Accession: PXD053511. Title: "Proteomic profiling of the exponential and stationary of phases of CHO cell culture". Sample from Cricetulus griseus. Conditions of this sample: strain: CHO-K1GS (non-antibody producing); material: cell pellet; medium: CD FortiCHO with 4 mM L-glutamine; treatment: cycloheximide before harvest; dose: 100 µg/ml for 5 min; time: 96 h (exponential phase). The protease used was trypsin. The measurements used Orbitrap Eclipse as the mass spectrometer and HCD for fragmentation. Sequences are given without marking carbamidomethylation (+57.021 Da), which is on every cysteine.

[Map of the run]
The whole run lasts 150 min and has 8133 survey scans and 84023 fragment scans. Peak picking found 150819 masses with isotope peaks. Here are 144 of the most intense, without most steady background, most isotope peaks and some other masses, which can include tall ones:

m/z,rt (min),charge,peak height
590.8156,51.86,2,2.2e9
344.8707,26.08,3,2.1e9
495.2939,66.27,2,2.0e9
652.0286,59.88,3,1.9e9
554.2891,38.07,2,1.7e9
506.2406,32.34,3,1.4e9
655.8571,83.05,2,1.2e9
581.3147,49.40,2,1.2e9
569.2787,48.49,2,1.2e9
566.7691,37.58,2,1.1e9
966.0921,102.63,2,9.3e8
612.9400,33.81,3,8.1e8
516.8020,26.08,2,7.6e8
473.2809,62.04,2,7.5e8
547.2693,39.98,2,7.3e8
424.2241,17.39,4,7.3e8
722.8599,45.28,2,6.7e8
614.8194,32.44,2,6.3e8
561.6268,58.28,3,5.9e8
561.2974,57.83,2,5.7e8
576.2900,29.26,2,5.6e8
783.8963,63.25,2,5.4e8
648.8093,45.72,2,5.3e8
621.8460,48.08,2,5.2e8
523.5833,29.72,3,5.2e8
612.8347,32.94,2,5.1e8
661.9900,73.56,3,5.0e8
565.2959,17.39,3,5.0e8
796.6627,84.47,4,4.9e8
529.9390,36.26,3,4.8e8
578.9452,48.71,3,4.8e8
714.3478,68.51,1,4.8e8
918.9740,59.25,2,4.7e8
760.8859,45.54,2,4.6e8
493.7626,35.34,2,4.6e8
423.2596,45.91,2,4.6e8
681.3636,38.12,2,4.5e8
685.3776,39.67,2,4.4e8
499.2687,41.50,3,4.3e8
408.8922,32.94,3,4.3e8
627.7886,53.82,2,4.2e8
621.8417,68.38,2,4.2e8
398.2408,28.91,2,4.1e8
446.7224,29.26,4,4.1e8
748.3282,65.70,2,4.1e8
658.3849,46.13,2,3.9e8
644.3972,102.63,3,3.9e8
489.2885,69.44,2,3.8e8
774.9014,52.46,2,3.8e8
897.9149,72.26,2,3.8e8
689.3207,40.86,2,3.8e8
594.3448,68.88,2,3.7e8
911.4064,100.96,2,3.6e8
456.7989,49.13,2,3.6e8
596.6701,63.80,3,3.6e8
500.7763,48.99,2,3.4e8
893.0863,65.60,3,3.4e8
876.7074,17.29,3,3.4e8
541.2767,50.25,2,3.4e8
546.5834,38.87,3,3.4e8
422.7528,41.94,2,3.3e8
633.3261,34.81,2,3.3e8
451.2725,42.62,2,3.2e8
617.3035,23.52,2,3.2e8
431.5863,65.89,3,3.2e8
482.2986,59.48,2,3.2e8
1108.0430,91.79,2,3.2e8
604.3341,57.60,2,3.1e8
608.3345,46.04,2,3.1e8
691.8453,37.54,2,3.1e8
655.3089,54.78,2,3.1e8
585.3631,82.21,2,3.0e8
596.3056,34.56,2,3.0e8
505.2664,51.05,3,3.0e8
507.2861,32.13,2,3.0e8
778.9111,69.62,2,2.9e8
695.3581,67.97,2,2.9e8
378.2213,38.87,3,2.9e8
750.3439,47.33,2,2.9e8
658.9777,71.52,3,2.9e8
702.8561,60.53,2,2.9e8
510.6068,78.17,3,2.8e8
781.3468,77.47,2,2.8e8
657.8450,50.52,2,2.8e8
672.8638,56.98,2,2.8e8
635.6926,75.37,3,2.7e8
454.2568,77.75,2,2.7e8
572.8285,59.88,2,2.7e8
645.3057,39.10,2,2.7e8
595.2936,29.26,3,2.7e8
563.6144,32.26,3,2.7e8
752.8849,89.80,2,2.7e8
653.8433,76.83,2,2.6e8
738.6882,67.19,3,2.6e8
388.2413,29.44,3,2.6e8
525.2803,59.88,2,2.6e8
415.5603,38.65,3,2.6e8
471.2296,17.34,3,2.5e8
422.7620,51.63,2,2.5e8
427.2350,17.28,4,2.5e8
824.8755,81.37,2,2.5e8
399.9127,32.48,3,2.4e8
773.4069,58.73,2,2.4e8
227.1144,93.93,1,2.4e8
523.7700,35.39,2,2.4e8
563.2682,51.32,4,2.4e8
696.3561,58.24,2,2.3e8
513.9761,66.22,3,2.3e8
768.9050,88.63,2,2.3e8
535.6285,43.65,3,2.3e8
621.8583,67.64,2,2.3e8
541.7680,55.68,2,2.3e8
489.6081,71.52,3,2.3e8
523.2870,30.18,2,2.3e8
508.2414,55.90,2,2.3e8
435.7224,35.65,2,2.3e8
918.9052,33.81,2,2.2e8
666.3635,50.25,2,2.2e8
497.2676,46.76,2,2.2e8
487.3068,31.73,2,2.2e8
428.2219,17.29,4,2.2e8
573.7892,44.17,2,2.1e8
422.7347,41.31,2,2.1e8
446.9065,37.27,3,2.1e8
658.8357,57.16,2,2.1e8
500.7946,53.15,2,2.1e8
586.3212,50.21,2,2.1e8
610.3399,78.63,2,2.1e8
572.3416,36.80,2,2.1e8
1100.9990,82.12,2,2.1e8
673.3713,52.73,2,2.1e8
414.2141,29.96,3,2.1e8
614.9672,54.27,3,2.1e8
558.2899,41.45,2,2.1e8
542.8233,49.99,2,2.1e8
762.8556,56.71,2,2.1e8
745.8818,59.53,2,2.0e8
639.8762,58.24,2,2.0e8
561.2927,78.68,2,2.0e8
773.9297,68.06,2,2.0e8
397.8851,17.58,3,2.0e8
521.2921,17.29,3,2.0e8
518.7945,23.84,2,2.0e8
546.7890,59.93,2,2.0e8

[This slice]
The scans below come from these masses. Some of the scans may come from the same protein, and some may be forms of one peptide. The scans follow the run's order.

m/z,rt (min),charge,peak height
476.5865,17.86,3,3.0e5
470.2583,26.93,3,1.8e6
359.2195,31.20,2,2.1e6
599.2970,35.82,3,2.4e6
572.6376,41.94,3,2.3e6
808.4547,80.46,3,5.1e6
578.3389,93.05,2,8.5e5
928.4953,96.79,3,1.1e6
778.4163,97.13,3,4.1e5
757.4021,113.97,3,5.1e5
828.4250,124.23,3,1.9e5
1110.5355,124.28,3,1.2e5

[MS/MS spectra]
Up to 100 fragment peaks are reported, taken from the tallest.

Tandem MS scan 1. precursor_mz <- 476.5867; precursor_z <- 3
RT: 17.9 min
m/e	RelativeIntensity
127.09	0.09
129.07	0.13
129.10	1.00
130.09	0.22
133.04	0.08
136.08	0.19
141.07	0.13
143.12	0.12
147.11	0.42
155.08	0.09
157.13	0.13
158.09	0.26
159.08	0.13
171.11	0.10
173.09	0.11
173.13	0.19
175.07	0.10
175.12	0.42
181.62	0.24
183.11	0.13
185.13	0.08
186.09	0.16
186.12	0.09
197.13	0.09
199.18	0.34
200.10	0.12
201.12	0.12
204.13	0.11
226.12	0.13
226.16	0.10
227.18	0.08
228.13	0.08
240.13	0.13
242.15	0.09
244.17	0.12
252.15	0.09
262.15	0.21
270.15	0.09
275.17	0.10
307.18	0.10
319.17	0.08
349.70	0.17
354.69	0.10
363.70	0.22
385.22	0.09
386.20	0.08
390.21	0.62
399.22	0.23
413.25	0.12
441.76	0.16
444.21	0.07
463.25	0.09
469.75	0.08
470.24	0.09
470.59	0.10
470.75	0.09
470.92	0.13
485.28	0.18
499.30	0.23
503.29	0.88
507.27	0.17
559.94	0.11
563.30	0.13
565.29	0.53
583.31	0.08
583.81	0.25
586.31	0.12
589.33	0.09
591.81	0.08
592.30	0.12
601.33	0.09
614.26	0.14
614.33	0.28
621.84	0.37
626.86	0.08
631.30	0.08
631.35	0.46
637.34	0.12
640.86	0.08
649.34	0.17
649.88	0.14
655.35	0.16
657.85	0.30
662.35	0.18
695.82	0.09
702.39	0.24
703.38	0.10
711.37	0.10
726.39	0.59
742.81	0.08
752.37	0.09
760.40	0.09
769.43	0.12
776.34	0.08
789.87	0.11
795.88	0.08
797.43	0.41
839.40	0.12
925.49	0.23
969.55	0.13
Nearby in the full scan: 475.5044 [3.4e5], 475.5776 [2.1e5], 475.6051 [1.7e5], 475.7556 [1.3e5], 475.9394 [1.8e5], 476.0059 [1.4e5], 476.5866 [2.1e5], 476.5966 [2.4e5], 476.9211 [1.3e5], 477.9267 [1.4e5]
Peak identities: {"133.04": "immonium C(cam)", "158.09": "a2+", "175.12": "y1+", "186.09": "b2+", "385.22": "y3-NH3+", "413.25": "y7++", "441.76": "y8++", "485.28": "y9++", "499.30": "y4+", "565.29": "y10++", "621.84": "y11++", "969.55": "y9+"}
Best hit: NAICSGPTKPQVR - high, 99%
Protein: LOW QUALITY PROTEIN: microtubule cross-linking factor 1 isoform X3 (Mtcl1, A0A9J7K4C8)
Another precursor seems to contribute: LNRPSSAAQLQSR, 3+, precursor 476.60. Ions: b2+ 228.13, y2+ 262.15, y3+ 390.21, y4+ 503.29, y5+ 631.35, b6+ 655.35, y6+ 702.39, b7+ 726.39, b8+ 797.43, b9+ 925.49

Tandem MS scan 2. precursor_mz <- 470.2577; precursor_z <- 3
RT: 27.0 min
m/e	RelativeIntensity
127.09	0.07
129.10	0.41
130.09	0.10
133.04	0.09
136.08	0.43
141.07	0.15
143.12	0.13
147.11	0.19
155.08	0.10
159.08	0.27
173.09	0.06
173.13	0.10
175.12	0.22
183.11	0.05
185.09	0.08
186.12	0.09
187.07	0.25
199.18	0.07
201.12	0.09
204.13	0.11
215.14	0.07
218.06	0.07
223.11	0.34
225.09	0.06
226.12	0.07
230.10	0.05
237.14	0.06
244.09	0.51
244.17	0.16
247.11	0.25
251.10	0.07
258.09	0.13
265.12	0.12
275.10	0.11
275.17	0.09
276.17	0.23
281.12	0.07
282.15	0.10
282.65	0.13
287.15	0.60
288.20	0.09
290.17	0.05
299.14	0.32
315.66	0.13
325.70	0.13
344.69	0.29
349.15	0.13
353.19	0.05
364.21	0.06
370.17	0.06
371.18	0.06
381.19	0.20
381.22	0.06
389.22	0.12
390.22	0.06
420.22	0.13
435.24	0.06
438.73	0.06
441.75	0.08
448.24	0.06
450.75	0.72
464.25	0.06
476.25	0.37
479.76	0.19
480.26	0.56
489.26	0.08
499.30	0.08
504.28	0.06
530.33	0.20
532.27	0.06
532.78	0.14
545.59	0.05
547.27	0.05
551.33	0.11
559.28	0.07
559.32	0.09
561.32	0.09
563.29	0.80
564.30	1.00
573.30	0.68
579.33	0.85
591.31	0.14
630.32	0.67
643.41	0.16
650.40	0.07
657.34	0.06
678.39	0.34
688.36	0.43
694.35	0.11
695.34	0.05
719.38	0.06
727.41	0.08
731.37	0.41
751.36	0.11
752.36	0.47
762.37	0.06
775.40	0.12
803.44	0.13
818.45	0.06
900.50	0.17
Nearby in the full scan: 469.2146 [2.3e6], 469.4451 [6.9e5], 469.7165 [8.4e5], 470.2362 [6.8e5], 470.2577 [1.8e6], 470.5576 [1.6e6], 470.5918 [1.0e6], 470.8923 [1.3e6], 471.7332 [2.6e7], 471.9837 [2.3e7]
Peak identities: {"129.10": "y1-H2O+", "130.09": "y1-NH3+", "147.11": "y1+", "186.12": "y2-H2O+", "204.13": "y2+", "226.12": "b3-H2O+", "275.17": "y3+", "281.12": "internal PSN-H2O", "287.15": "y6++", "290.17": "b6++", "299.14": "internal PSN", "315.66": "y7++", "353.19": "a4+", "370.17": "internal PSNA", "381.19": "b4+", "381.22": "b8-H2O++", "389.22": "y4+", "390.22": "b8++", "464.25": "prec-H2O+++", "476.25": "y5+", "480.26": "b5+", "551.33": "a6+", "561.32": "b6-H2O+", "573.30": "y6+", "579.33": "b6+", "630.32": "y7+", "650.40": "a7+", "678.39": "b7+", "731.37": "y8+", "818.45": "b9-H2O+"}
Best hit: SGVHVVVTGPSNAGK - high, 99%
Protein: 5-taurinomethyluridine-[tRNA] synthase subunit GTPB3, mitochondrial (Gtpbp3, A0A9J7J5W5)
Another precursor seems to contribute: EYGCPCITGKPK, 3+, precursor 470.56. Ions: y2+ 244.17, y5+ 530.33, y6+ 643.41, y7+ 803.44, y8+ 900.50

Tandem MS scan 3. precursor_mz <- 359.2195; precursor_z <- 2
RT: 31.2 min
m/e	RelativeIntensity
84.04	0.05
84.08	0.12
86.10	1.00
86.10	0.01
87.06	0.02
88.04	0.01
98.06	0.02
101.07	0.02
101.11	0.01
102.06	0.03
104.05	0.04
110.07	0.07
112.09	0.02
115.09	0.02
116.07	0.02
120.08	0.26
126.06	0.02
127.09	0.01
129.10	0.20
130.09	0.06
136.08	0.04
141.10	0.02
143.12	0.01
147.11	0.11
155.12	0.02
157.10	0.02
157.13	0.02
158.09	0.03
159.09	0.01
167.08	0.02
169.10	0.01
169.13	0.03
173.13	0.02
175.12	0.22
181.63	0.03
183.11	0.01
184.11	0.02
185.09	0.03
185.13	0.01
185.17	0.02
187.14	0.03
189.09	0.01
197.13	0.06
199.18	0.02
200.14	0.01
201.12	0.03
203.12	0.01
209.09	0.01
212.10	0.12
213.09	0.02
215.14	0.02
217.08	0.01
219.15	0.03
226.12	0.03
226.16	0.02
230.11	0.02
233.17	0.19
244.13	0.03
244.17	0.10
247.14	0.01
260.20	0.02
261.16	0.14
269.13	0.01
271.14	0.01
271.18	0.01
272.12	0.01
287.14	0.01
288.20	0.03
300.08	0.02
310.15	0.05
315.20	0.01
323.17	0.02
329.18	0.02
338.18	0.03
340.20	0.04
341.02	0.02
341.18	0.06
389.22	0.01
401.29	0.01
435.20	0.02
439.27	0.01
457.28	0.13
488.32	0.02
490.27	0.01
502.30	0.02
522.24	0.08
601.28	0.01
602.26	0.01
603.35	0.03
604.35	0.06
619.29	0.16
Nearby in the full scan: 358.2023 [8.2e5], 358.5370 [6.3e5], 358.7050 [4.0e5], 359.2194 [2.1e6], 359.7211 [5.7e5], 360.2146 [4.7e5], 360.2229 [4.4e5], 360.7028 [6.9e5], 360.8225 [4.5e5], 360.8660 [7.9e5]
Peak identities: no assignments
Best hit: unidentified

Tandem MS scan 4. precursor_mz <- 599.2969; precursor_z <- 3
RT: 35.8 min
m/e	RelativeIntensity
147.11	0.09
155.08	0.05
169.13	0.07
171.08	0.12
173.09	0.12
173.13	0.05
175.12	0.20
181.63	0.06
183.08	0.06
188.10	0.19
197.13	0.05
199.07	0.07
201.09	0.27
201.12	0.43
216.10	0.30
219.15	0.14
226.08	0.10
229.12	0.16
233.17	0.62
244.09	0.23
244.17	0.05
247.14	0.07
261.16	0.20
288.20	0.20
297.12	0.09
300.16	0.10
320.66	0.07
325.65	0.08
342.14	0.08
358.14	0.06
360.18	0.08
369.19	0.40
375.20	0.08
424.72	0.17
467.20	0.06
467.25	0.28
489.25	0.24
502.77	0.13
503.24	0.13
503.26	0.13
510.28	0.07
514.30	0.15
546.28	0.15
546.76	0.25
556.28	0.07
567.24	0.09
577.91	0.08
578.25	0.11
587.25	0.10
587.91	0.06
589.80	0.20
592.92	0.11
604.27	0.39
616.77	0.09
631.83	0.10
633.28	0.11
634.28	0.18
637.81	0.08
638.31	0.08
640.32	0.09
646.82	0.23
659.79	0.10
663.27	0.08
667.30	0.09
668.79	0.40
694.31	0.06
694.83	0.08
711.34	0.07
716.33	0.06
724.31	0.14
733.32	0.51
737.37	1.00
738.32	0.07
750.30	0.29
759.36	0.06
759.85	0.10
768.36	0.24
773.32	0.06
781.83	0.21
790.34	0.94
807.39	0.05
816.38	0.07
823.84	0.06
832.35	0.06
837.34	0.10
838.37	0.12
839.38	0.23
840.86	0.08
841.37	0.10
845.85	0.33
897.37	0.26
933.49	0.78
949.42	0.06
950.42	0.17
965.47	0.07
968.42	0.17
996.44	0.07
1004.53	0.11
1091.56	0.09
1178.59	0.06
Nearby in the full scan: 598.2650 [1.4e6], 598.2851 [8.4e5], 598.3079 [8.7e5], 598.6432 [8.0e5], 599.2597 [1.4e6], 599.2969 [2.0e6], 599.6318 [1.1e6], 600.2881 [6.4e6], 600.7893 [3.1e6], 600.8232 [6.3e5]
Peak identities: {"175.12": "y1+", "233.17": "a2+", "261.16": "b2+", "320.66": "y6++", "358.14": "internal NEN", "360.18": "y7-H2O++", "369.19": "y7++", "375.20": "b3+", "467.25": "y9++", "502.77": "y10++", "503.26": "y5+", "546.28": "y11++", "589.80": "y12++", "637.81": "y13-H2O++", "638.31": "b12-H2O++", "640.32": "y6+", "646.82": "y13++", "711.34": "y14++", "737.37": "y7+", "759.36": "y15-H2O++", "759.85": "y15-NH3++", "768.36": "y15++", "933.49": "y9+", "1004.53": "y10+", "1091.56": "y11+", "1178.59": "y12+"}
Best hit: FLNENSSAPVPHGEAAR - high, 99%
Protein: Kinase D-interacting substrate of 220 kDa (A0A8C2MBV4)
Another precursor seems to contribute: AEVFSCPACR, 2+, precursor 598.76. Ions: b2+ 201.09, b3+ 300.16, y4+ 503.24, y5+ 663.27, y6+ 750.30, y7+ 897.37, y8+ 996.44

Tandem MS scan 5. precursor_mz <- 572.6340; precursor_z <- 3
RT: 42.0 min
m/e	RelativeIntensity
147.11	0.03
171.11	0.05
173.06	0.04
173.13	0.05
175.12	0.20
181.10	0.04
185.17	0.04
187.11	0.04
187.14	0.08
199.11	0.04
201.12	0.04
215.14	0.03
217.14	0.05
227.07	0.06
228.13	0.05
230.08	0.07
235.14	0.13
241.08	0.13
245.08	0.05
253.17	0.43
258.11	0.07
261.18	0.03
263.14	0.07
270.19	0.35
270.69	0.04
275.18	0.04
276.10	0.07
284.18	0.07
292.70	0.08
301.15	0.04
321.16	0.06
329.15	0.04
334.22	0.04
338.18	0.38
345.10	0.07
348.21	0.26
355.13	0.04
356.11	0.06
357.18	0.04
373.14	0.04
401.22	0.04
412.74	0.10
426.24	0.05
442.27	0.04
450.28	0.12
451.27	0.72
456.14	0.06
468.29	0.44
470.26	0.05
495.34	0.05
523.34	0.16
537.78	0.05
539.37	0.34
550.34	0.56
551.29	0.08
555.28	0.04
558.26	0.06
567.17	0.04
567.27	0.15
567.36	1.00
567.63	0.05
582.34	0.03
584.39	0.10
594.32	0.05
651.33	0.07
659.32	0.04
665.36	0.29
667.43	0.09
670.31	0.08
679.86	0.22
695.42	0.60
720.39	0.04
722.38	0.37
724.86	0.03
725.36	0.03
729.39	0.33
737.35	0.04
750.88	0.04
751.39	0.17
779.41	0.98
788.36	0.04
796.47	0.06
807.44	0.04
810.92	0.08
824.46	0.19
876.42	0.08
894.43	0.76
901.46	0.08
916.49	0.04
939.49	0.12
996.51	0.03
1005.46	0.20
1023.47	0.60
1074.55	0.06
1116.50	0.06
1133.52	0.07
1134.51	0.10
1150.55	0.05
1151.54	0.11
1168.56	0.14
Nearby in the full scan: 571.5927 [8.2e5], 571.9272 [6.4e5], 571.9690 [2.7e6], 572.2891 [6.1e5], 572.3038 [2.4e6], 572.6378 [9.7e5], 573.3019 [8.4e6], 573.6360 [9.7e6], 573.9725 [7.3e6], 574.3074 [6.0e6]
Peak identities: no assignments
Best hit: unknown

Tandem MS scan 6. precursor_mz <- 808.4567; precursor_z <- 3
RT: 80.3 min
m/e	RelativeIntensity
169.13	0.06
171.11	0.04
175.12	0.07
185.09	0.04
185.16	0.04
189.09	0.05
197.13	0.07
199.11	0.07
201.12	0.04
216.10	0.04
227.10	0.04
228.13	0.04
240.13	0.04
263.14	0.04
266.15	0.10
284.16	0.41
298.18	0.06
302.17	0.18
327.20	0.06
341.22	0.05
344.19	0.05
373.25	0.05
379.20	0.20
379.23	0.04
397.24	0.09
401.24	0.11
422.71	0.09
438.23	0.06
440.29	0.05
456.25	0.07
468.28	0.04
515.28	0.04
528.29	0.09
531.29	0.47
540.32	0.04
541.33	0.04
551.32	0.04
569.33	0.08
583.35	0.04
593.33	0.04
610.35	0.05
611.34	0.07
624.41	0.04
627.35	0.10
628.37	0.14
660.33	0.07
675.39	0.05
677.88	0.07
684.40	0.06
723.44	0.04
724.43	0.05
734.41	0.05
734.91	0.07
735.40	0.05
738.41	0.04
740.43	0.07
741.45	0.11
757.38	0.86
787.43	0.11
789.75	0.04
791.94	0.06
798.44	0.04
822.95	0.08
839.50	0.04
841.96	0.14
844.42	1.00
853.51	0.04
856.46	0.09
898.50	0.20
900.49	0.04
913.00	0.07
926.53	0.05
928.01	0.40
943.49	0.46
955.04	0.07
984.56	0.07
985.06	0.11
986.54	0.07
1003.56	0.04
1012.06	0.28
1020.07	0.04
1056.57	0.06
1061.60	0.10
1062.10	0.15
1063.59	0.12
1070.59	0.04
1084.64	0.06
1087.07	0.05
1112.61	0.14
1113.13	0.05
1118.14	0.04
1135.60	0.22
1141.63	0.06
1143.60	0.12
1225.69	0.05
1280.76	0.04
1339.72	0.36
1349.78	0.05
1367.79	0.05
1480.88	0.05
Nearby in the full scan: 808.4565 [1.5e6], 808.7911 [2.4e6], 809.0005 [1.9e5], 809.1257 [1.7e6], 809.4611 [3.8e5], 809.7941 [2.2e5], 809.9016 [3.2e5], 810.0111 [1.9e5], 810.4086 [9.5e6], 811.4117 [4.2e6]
Peak identities: {"169.13": "internal PV-CO", "175.12": "y1+", "185.09": "internal SP", "189.09": "b2+", "197.13": "internal PV", "199.11": "internal PE-CO", "201.12": "internal LS", "216.10": "internal SQ", "227.10": "internal PE", "228.13": "internal NL", "266.15": "y5++", "284.16": "b3-H2O+", "302.17": "b3+", "327.20": "internal LVN", "341.22": "internal NLL", "344.19": "internal SQK", "373.25": "a4+", "379.20": "y7++", "397.24": "internal PVSI", "401.24": "b4+", "422.71": "y8++", "440.29": "internal LVNL", "515.28": "b5+", "531.29": "y5+", "583.35": "internal PVSIVS", "610.35": "b6-H2O+", "611.34": "b6-NH3+", "628.37": "b6+", "660.33": "y6+", "675.39": "b13-H2O++", "684.40": "b13++", "723.44": "b7-H2O+", "724.43": "b7-NH3+", "734.41": "y14++", "734.91": "y14++ iso1", "741.45": "b7+", "757.38": "y7+", "798.44": "y15++", "841.96": "y16++", "844.42": "y8+", "898.50": "y17++", "943.49": "y9+", "955.04": "y18++", "1003.56": "y19-NH3++", "1012.06": "y19++", "1056.57": "y10+", "1061.60": "y20++", "1062.10": "y20++ iso1", "1084.64": "b10+", "1118.14": "y21++", "1143.60": "y11+", "1280.76": "b12+", "1339.72": "y13+", "1349.78": "b13-H2O+", "1367.79": "b13+", "1480.88": "b14+"}
Best hit: STLVNLLSQKPVSIVSPEPGTTR - high, 99%
Protein: 5-taurinomethyluridine-[tRNA] synthase subunit GTPB3, mitochondrial (Gtpbp3, A0A9J7J5W5)

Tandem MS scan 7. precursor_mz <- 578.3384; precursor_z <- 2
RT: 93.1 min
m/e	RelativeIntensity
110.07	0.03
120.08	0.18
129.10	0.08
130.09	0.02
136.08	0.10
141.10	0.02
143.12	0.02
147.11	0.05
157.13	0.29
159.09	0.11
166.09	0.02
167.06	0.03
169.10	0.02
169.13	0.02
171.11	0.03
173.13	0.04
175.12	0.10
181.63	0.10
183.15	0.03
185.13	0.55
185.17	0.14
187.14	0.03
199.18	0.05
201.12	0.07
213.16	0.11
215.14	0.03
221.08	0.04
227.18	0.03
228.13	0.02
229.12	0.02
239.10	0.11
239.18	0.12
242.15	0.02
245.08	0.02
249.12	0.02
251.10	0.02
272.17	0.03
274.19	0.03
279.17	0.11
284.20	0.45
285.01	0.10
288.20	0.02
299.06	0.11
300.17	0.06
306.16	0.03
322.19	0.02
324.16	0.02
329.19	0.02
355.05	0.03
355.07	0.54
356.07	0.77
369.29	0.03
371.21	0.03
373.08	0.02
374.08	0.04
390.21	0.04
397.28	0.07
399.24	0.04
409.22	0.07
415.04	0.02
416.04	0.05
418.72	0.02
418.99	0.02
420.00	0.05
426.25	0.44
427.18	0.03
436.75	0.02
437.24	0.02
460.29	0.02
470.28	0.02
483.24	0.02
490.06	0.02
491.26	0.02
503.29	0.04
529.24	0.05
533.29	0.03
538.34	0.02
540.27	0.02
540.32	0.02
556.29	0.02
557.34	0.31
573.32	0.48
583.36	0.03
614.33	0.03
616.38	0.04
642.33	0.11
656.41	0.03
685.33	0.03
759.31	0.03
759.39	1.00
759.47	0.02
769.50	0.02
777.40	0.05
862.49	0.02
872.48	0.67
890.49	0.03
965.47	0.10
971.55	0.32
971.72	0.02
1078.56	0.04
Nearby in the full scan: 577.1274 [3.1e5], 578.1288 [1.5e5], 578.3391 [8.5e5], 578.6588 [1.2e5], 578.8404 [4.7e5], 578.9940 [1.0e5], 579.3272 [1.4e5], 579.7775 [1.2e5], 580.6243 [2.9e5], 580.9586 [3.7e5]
Peak identities: {"120.08": "immonium F", "157.13": "a2+", "159.09": "immonium W", "175.12": "y1+", "185.13": "b2+", "185.17": "internal LV-CO", "213.16": "internal LV", "272.17": "y2+", "284.20": "b3+", "300.17": "internal LW", "329.19": "y3+", "369.29": "a4+", "397.28": "b4+", "399.24": "internal VLW", "409.22": "y4-NH3+", "426.25": "y4+", "436.75": "y7++", "437.24": "y7++ iso1", "556.29": "y5-NH3+", "573.32": "y5+", "583.36": "b5+", "759.39": "y6+", "872.48": "y7+", "971.55": "y8+"}
Best hit: ALVLWFPGPR - high, 99%
Protein: 5-taurinomethyluridine-[tRNA] synthase subunit GTPB3, mitochondrial (Gtpbp3, A0A9J7J5W5)

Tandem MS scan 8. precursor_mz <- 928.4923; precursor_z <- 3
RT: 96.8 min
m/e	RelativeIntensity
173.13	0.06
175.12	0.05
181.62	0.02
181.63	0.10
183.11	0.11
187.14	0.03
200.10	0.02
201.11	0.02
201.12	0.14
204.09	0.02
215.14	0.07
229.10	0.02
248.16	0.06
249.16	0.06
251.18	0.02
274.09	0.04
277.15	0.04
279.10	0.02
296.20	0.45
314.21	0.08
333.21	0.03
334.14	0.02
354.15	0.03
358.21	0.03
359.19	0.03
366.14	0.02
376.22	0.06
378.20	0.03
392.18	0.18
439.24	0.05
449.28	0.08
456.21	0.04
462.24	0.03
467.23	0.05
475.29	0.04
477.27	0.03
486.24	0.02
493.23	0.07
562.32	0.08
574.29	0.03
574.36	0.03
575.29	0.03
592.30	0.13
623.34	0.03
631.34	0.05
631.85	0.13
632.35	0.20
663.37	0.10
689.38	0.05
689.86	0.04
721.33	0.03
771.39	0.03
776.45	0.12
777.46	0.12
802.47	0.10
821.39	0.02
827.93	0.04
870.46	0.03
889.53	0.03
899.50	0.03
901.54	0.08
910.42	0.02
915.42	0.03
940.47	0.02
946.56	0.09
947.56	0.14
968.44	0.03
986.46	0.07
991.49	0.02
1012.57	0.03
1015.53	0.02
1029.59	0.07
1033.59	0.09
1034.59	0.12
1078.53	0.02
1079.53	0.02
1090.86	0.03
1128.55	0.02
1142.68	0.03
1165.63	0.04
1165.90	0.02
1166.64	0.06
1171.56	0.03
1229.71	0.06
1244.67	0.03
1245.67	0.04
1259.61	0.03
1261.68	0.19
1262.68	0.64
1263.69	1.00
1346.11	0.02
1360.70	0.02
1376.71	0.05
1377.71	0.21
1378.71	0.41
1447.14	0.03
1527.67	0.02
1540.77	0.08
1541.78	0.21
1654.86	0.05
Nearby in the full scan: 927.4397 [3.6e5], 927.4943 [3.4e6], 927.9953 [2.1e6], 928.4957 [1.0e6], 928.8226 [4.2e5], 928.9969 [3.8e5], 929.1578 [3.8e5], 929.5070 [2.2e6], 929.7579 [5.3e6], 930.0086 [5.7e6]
Peak identities: {"333.21": "y3+", "574.36": "y5+", "689.38": "y6+", "802.47": "y7+", "899.50": "y16++", "901.54": "y8+", "915.42": "b11+", "968.44": "b12-H2O+", "986.46": "b12+", "1012.57": "y9-NH3+", "1029.59": "y9+", "1142.68": "y10+", "1229.71": "y11+"}
Best hit: GSSSGGPGSQLAPTQELSLQVLDLQSVK - fairly high, 90%
Protein: Ectonucleotide pyrophosphatase/phosphodiesterase family member 7 (I79_014163, G3HTD8)
Another precursor seems to contribute: VTLYDPMSGILTSVQTK, 2+, precursor 926.99. Ions: b2+ 201.12, y2+ 248.16, b3+ 314.21, y3+ 376.22, y4+ 475.29, b4+ 477.27, y5+ 562.32, b5+ 592.30, y6+ 663.37, y7+ 776.45, y8+ 889.53, y9+ 946.56, y10+ 1033.59, y12+ 1261.68, y13+ 1376.71

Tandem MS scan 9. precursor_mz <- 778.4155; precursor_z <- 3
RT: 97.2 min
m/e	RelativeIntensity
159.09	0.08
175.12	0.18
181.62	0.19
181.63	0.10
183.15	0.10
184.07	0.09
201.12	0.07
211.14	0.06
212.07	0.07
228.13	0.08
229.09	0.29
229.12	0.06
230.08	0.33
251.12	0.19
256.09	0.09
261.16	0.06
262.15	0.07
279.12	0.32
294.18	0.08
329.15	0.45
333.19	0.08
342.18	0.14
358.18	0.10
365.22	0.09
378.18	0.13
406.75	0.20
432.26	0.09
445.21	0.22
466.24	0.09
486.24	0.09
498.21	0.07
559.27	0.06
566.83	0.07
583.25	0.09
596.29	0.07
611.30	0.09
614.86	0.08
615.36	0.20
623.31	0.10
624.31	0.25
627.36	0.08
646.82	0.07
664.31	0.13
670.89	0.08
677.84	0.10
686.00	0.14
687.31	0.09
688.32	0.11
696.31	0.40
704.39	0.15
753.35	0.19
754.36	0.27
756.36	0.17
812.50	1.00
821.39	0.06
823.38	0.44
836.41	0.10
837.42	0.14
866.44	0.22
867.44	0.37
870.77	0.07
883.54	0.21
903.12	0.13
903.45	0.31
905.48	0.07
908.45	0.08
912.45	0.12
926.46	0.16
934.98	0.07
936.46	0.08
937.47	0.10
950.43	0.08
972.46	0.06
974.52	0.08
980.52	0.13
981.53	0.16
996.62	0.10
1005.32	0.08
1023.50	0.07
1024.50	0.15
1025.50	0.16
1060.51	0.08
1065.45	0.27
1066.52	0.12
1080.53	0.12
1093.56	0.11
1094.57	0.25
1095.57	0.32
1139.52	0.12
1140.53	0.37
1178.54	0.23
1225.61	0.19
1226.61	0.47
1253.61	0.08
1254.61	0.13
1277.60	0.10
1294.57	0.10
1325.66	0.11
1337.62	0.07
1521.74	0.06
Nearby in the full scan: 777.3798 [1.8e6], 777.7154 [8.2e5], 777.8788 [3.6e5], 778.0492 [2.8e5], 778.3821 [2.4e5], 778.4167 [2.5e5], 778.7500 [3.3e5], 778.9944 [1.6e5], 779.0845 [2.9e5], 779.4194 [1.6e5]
Peak identities: {"175.12": "y1+", "228.13": "b3+", "406.75": "y8++", "432.26": "y4+", "627.36": "y12++", "704.39": "y14++", "812.50": "y8+", "883.54": "y9+", "908.45": "b10-H2O+", "926.46": "b10+", "996.62": "y10+", "1080.53": "b12+", "1337.62": "b14+", "1521.74": "b16+"}
Best hit: GLGPSLTGDQPGPCLAPGLLGSIR - fairly high, 90%
Protein: Bcl2-associated agonist of cell death isoform X2 (Bad, A0A9J7JHZ6)
Another precursor seems to contribute: NDVMNLLESAGFSR, 2+, precursor 776.88. Ions: b2+ 230.08, y2+ 262.15, b3+ 329.15, y4+ 466.24, y6+ 624.31, b6+ 687.31, y7+ 753.35, y8+ 866.44, y10+ 1093.56

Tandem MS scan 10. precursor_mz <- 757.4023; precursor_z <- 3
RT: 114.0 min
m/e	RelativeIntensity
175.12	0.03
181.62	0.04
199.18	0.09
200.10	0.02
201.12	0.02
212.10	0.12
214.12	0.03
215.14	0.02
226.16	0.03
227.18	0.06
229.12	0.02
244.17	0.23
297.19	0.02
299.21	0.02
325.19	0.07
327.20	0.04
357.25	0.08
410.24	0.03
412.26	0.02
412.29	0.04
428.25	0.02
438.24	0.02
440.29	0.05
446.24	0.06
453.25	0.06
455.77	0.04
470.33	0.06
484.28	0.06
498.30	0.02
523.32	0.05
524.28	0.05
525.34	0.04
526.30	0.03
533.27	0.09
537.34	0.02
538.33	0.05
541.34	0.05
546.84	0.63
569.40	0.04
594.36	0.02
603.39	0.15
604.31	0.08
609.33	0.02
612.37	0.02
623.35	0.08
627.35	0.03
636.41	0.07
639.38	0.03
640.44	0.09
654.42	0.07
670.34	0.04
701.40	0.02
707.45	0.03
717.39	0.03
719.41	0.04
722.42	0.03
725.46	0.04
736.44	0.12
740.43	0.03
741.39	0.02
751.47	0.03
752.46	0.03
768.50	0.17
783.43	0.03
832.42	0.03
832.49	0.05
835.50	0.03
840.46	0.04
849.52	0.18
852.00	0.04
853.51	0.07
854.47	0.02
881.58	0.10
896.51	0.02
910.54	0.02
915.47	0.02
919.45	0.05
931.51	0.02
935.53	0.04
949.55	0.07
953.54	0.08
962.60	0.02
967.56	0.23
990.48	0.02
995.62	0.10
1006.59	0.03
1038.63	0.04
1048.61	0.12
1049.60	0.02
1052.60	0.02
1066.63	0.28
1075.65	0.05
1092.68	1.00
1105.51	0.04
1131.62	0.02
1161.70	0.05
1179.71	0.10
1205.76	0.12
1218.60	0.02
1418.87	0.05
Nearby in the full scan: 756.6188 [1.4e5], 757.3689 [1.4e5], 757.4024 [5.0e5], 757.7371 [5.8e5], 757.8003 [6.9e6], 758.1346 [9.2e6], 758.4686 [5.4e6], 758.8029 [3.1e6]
Peak identities: {"175.12": "y1+", "215.14": "a2+", "446.24": "y4+", "533.27": "y5+", "604.31": "y6+", "670.34": "b6+", "717.39": "y7+", "783.43": "b7+", "832.42": "y8+", "896.51": "b8+", "919.45": "y9+", "953.54": "b9+", "990.48": "y10+", "1052.60": "b10+", "1105.51": "y11+", "1218.60": "y12+"}
Best hit: LEQADIILGVLDASDLASPSSR - fairly high, 90%
Protein: 5-taurinomethyluridine-[tRNA] synthase subunit GTPB3, mitochondrial (Gtpbp3, A0A9J7J5W5)
Another precursor seems to contribute: LLGGVTIAQGGVLPNIQAVLLPK, 3+, precursor 757.80. Ions: b2+ 227.18, y2+ 244.17, y3+ 357.25, b5+ 440.29, y4+ 470.33, b6+ 541.34, y5+ 569.40, y6+ 640.44, b7+ 654.42, b8+ 725.46, y7+ 768.50, b9+ 853.51, y8+ 881.58, b10+ 910.54, b11+ 967.56, y9+ 995.62, b12+ 1066.63, y10+ 1092.68, b13+ 1179.71, y11+ 1205.76, y14+ 1418.87

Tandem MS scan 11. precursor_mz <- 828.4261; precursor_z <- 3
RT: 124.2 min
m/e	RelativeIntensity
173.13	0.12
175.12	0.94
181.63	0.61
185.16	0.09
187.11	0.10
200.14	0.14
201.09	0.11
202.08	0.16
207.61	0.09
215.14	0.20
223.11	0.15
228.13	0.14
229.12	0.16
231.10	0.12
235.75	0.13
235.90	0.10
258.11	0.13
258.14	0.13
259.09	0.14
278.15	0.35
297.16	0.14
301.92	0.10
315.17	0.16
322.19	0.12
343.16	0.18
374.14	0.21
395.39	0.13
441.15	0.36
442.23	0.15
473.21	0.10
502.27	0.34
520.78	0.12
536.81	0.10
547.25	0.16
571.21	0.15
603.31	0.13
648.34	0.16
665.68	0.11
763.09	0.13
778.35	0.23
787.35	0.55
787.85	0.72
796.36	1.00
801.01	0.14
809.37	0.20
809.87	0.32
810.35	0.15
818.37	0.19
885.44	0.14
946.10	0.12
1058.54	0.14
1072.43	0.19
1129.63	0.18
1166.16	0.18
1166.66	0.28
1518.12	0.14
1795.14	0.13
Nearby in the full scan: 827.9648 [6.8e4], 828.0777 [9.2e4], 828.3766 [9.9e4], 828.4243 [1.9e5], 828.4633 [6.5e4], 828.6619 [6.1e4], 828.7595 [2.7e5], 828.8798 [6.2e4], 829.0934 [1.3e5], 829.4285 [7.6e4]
Peak identities: no assignments
Best hit: unassigned

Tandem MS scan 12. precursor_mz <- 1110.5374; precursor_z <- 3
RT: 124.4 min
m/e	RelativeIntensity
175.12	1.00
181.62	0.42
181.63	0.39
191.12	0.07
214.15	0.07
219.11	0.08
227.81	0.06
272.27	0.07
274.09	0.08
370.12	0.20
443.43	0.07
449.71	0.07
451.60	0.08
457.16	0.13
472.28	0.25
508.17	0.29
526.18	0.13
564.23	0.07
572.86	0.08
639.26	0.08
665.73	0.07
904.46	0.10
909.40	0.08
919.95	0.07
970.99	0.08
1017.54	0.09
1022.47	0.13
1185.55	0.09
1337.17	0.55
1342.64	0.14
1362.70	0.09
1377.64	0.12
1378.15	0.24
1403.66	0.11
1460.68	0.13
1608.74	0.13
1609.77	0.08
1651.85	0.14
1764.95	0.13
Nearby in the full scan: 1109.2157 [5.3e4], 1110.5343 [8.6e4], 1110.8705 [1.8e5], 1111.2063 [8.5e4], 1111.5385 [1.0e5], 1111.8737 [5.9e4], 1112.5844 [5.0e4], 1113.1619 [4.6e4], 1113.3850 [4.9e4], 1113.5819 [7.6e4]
Peak identities: {"370.12": "b3+", "457.16": "b4+", "526.18": "b5-H2O+", "639.26": "b6-H2O+", "904.46": "y9+", "1017.54": "y10+", "1337.17": "y24++", "1609.77": "y29++", "1651.85": "y15+"}
Best hit: [Gln->pyro-Glu]-QEESSLPPDNENEILPFQYVLCAATSPAVK - fairly high, 90%
Protein: Transcription factor CP2 (Tfcp2, A0A8C2LW24)

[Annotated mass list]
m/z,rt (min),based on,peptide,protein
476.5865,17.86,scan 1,NAICSGPTKPQVR,Mtcl1
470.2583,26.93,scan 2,SGVHVVVTGPSNAGK,Gtpbp3
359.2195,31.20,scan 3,unassigned,-
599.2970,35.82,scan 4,FLNENSSAPVPHGEAAR,Kinase D-interacting substrate of 220 kDa (A0A8C2MBV4)
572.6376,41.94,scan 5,unassigned,-
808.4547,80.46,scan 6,STLVNLLSQKPVSIVSPEPGTTR,Gtpbp3
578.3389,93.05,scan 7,ALVLWFPGPR,Gtpbp3
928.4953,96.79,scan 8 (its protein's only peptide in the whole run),GSSSGGPGSQLAPTQELSLQVLDLQSVK,Ectonucleotide pyrophosphatase/phosphodiesterase family member 7 (G3HTD8) (rests on one peptide)
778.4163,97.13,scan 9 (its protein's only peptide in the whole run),GLGPSLTGDQPGPCLAPGLLGSIR,Bad (rests on one peptide)
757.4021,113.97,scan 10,LEQADIILGVLDASDLASPSSR,Gtpbp3
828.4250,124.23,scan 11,unassigned,-
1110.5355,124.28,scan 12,[Gln->pyro-Glu]-QEESSLPPDNENEILPFQYVLCAATSPAVK,Tfcp2

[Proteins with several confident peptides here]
- Scans 2, 6, 7 and 10: 4 peptides of 5-taurinomethyluridine-[tRNA] synthase subunit GTPB3, mitochondrial (Gtpbp3, A0A9J7J5W5). These scans cover residues 164-173, 318-355 and 396-417 of its 564 residues.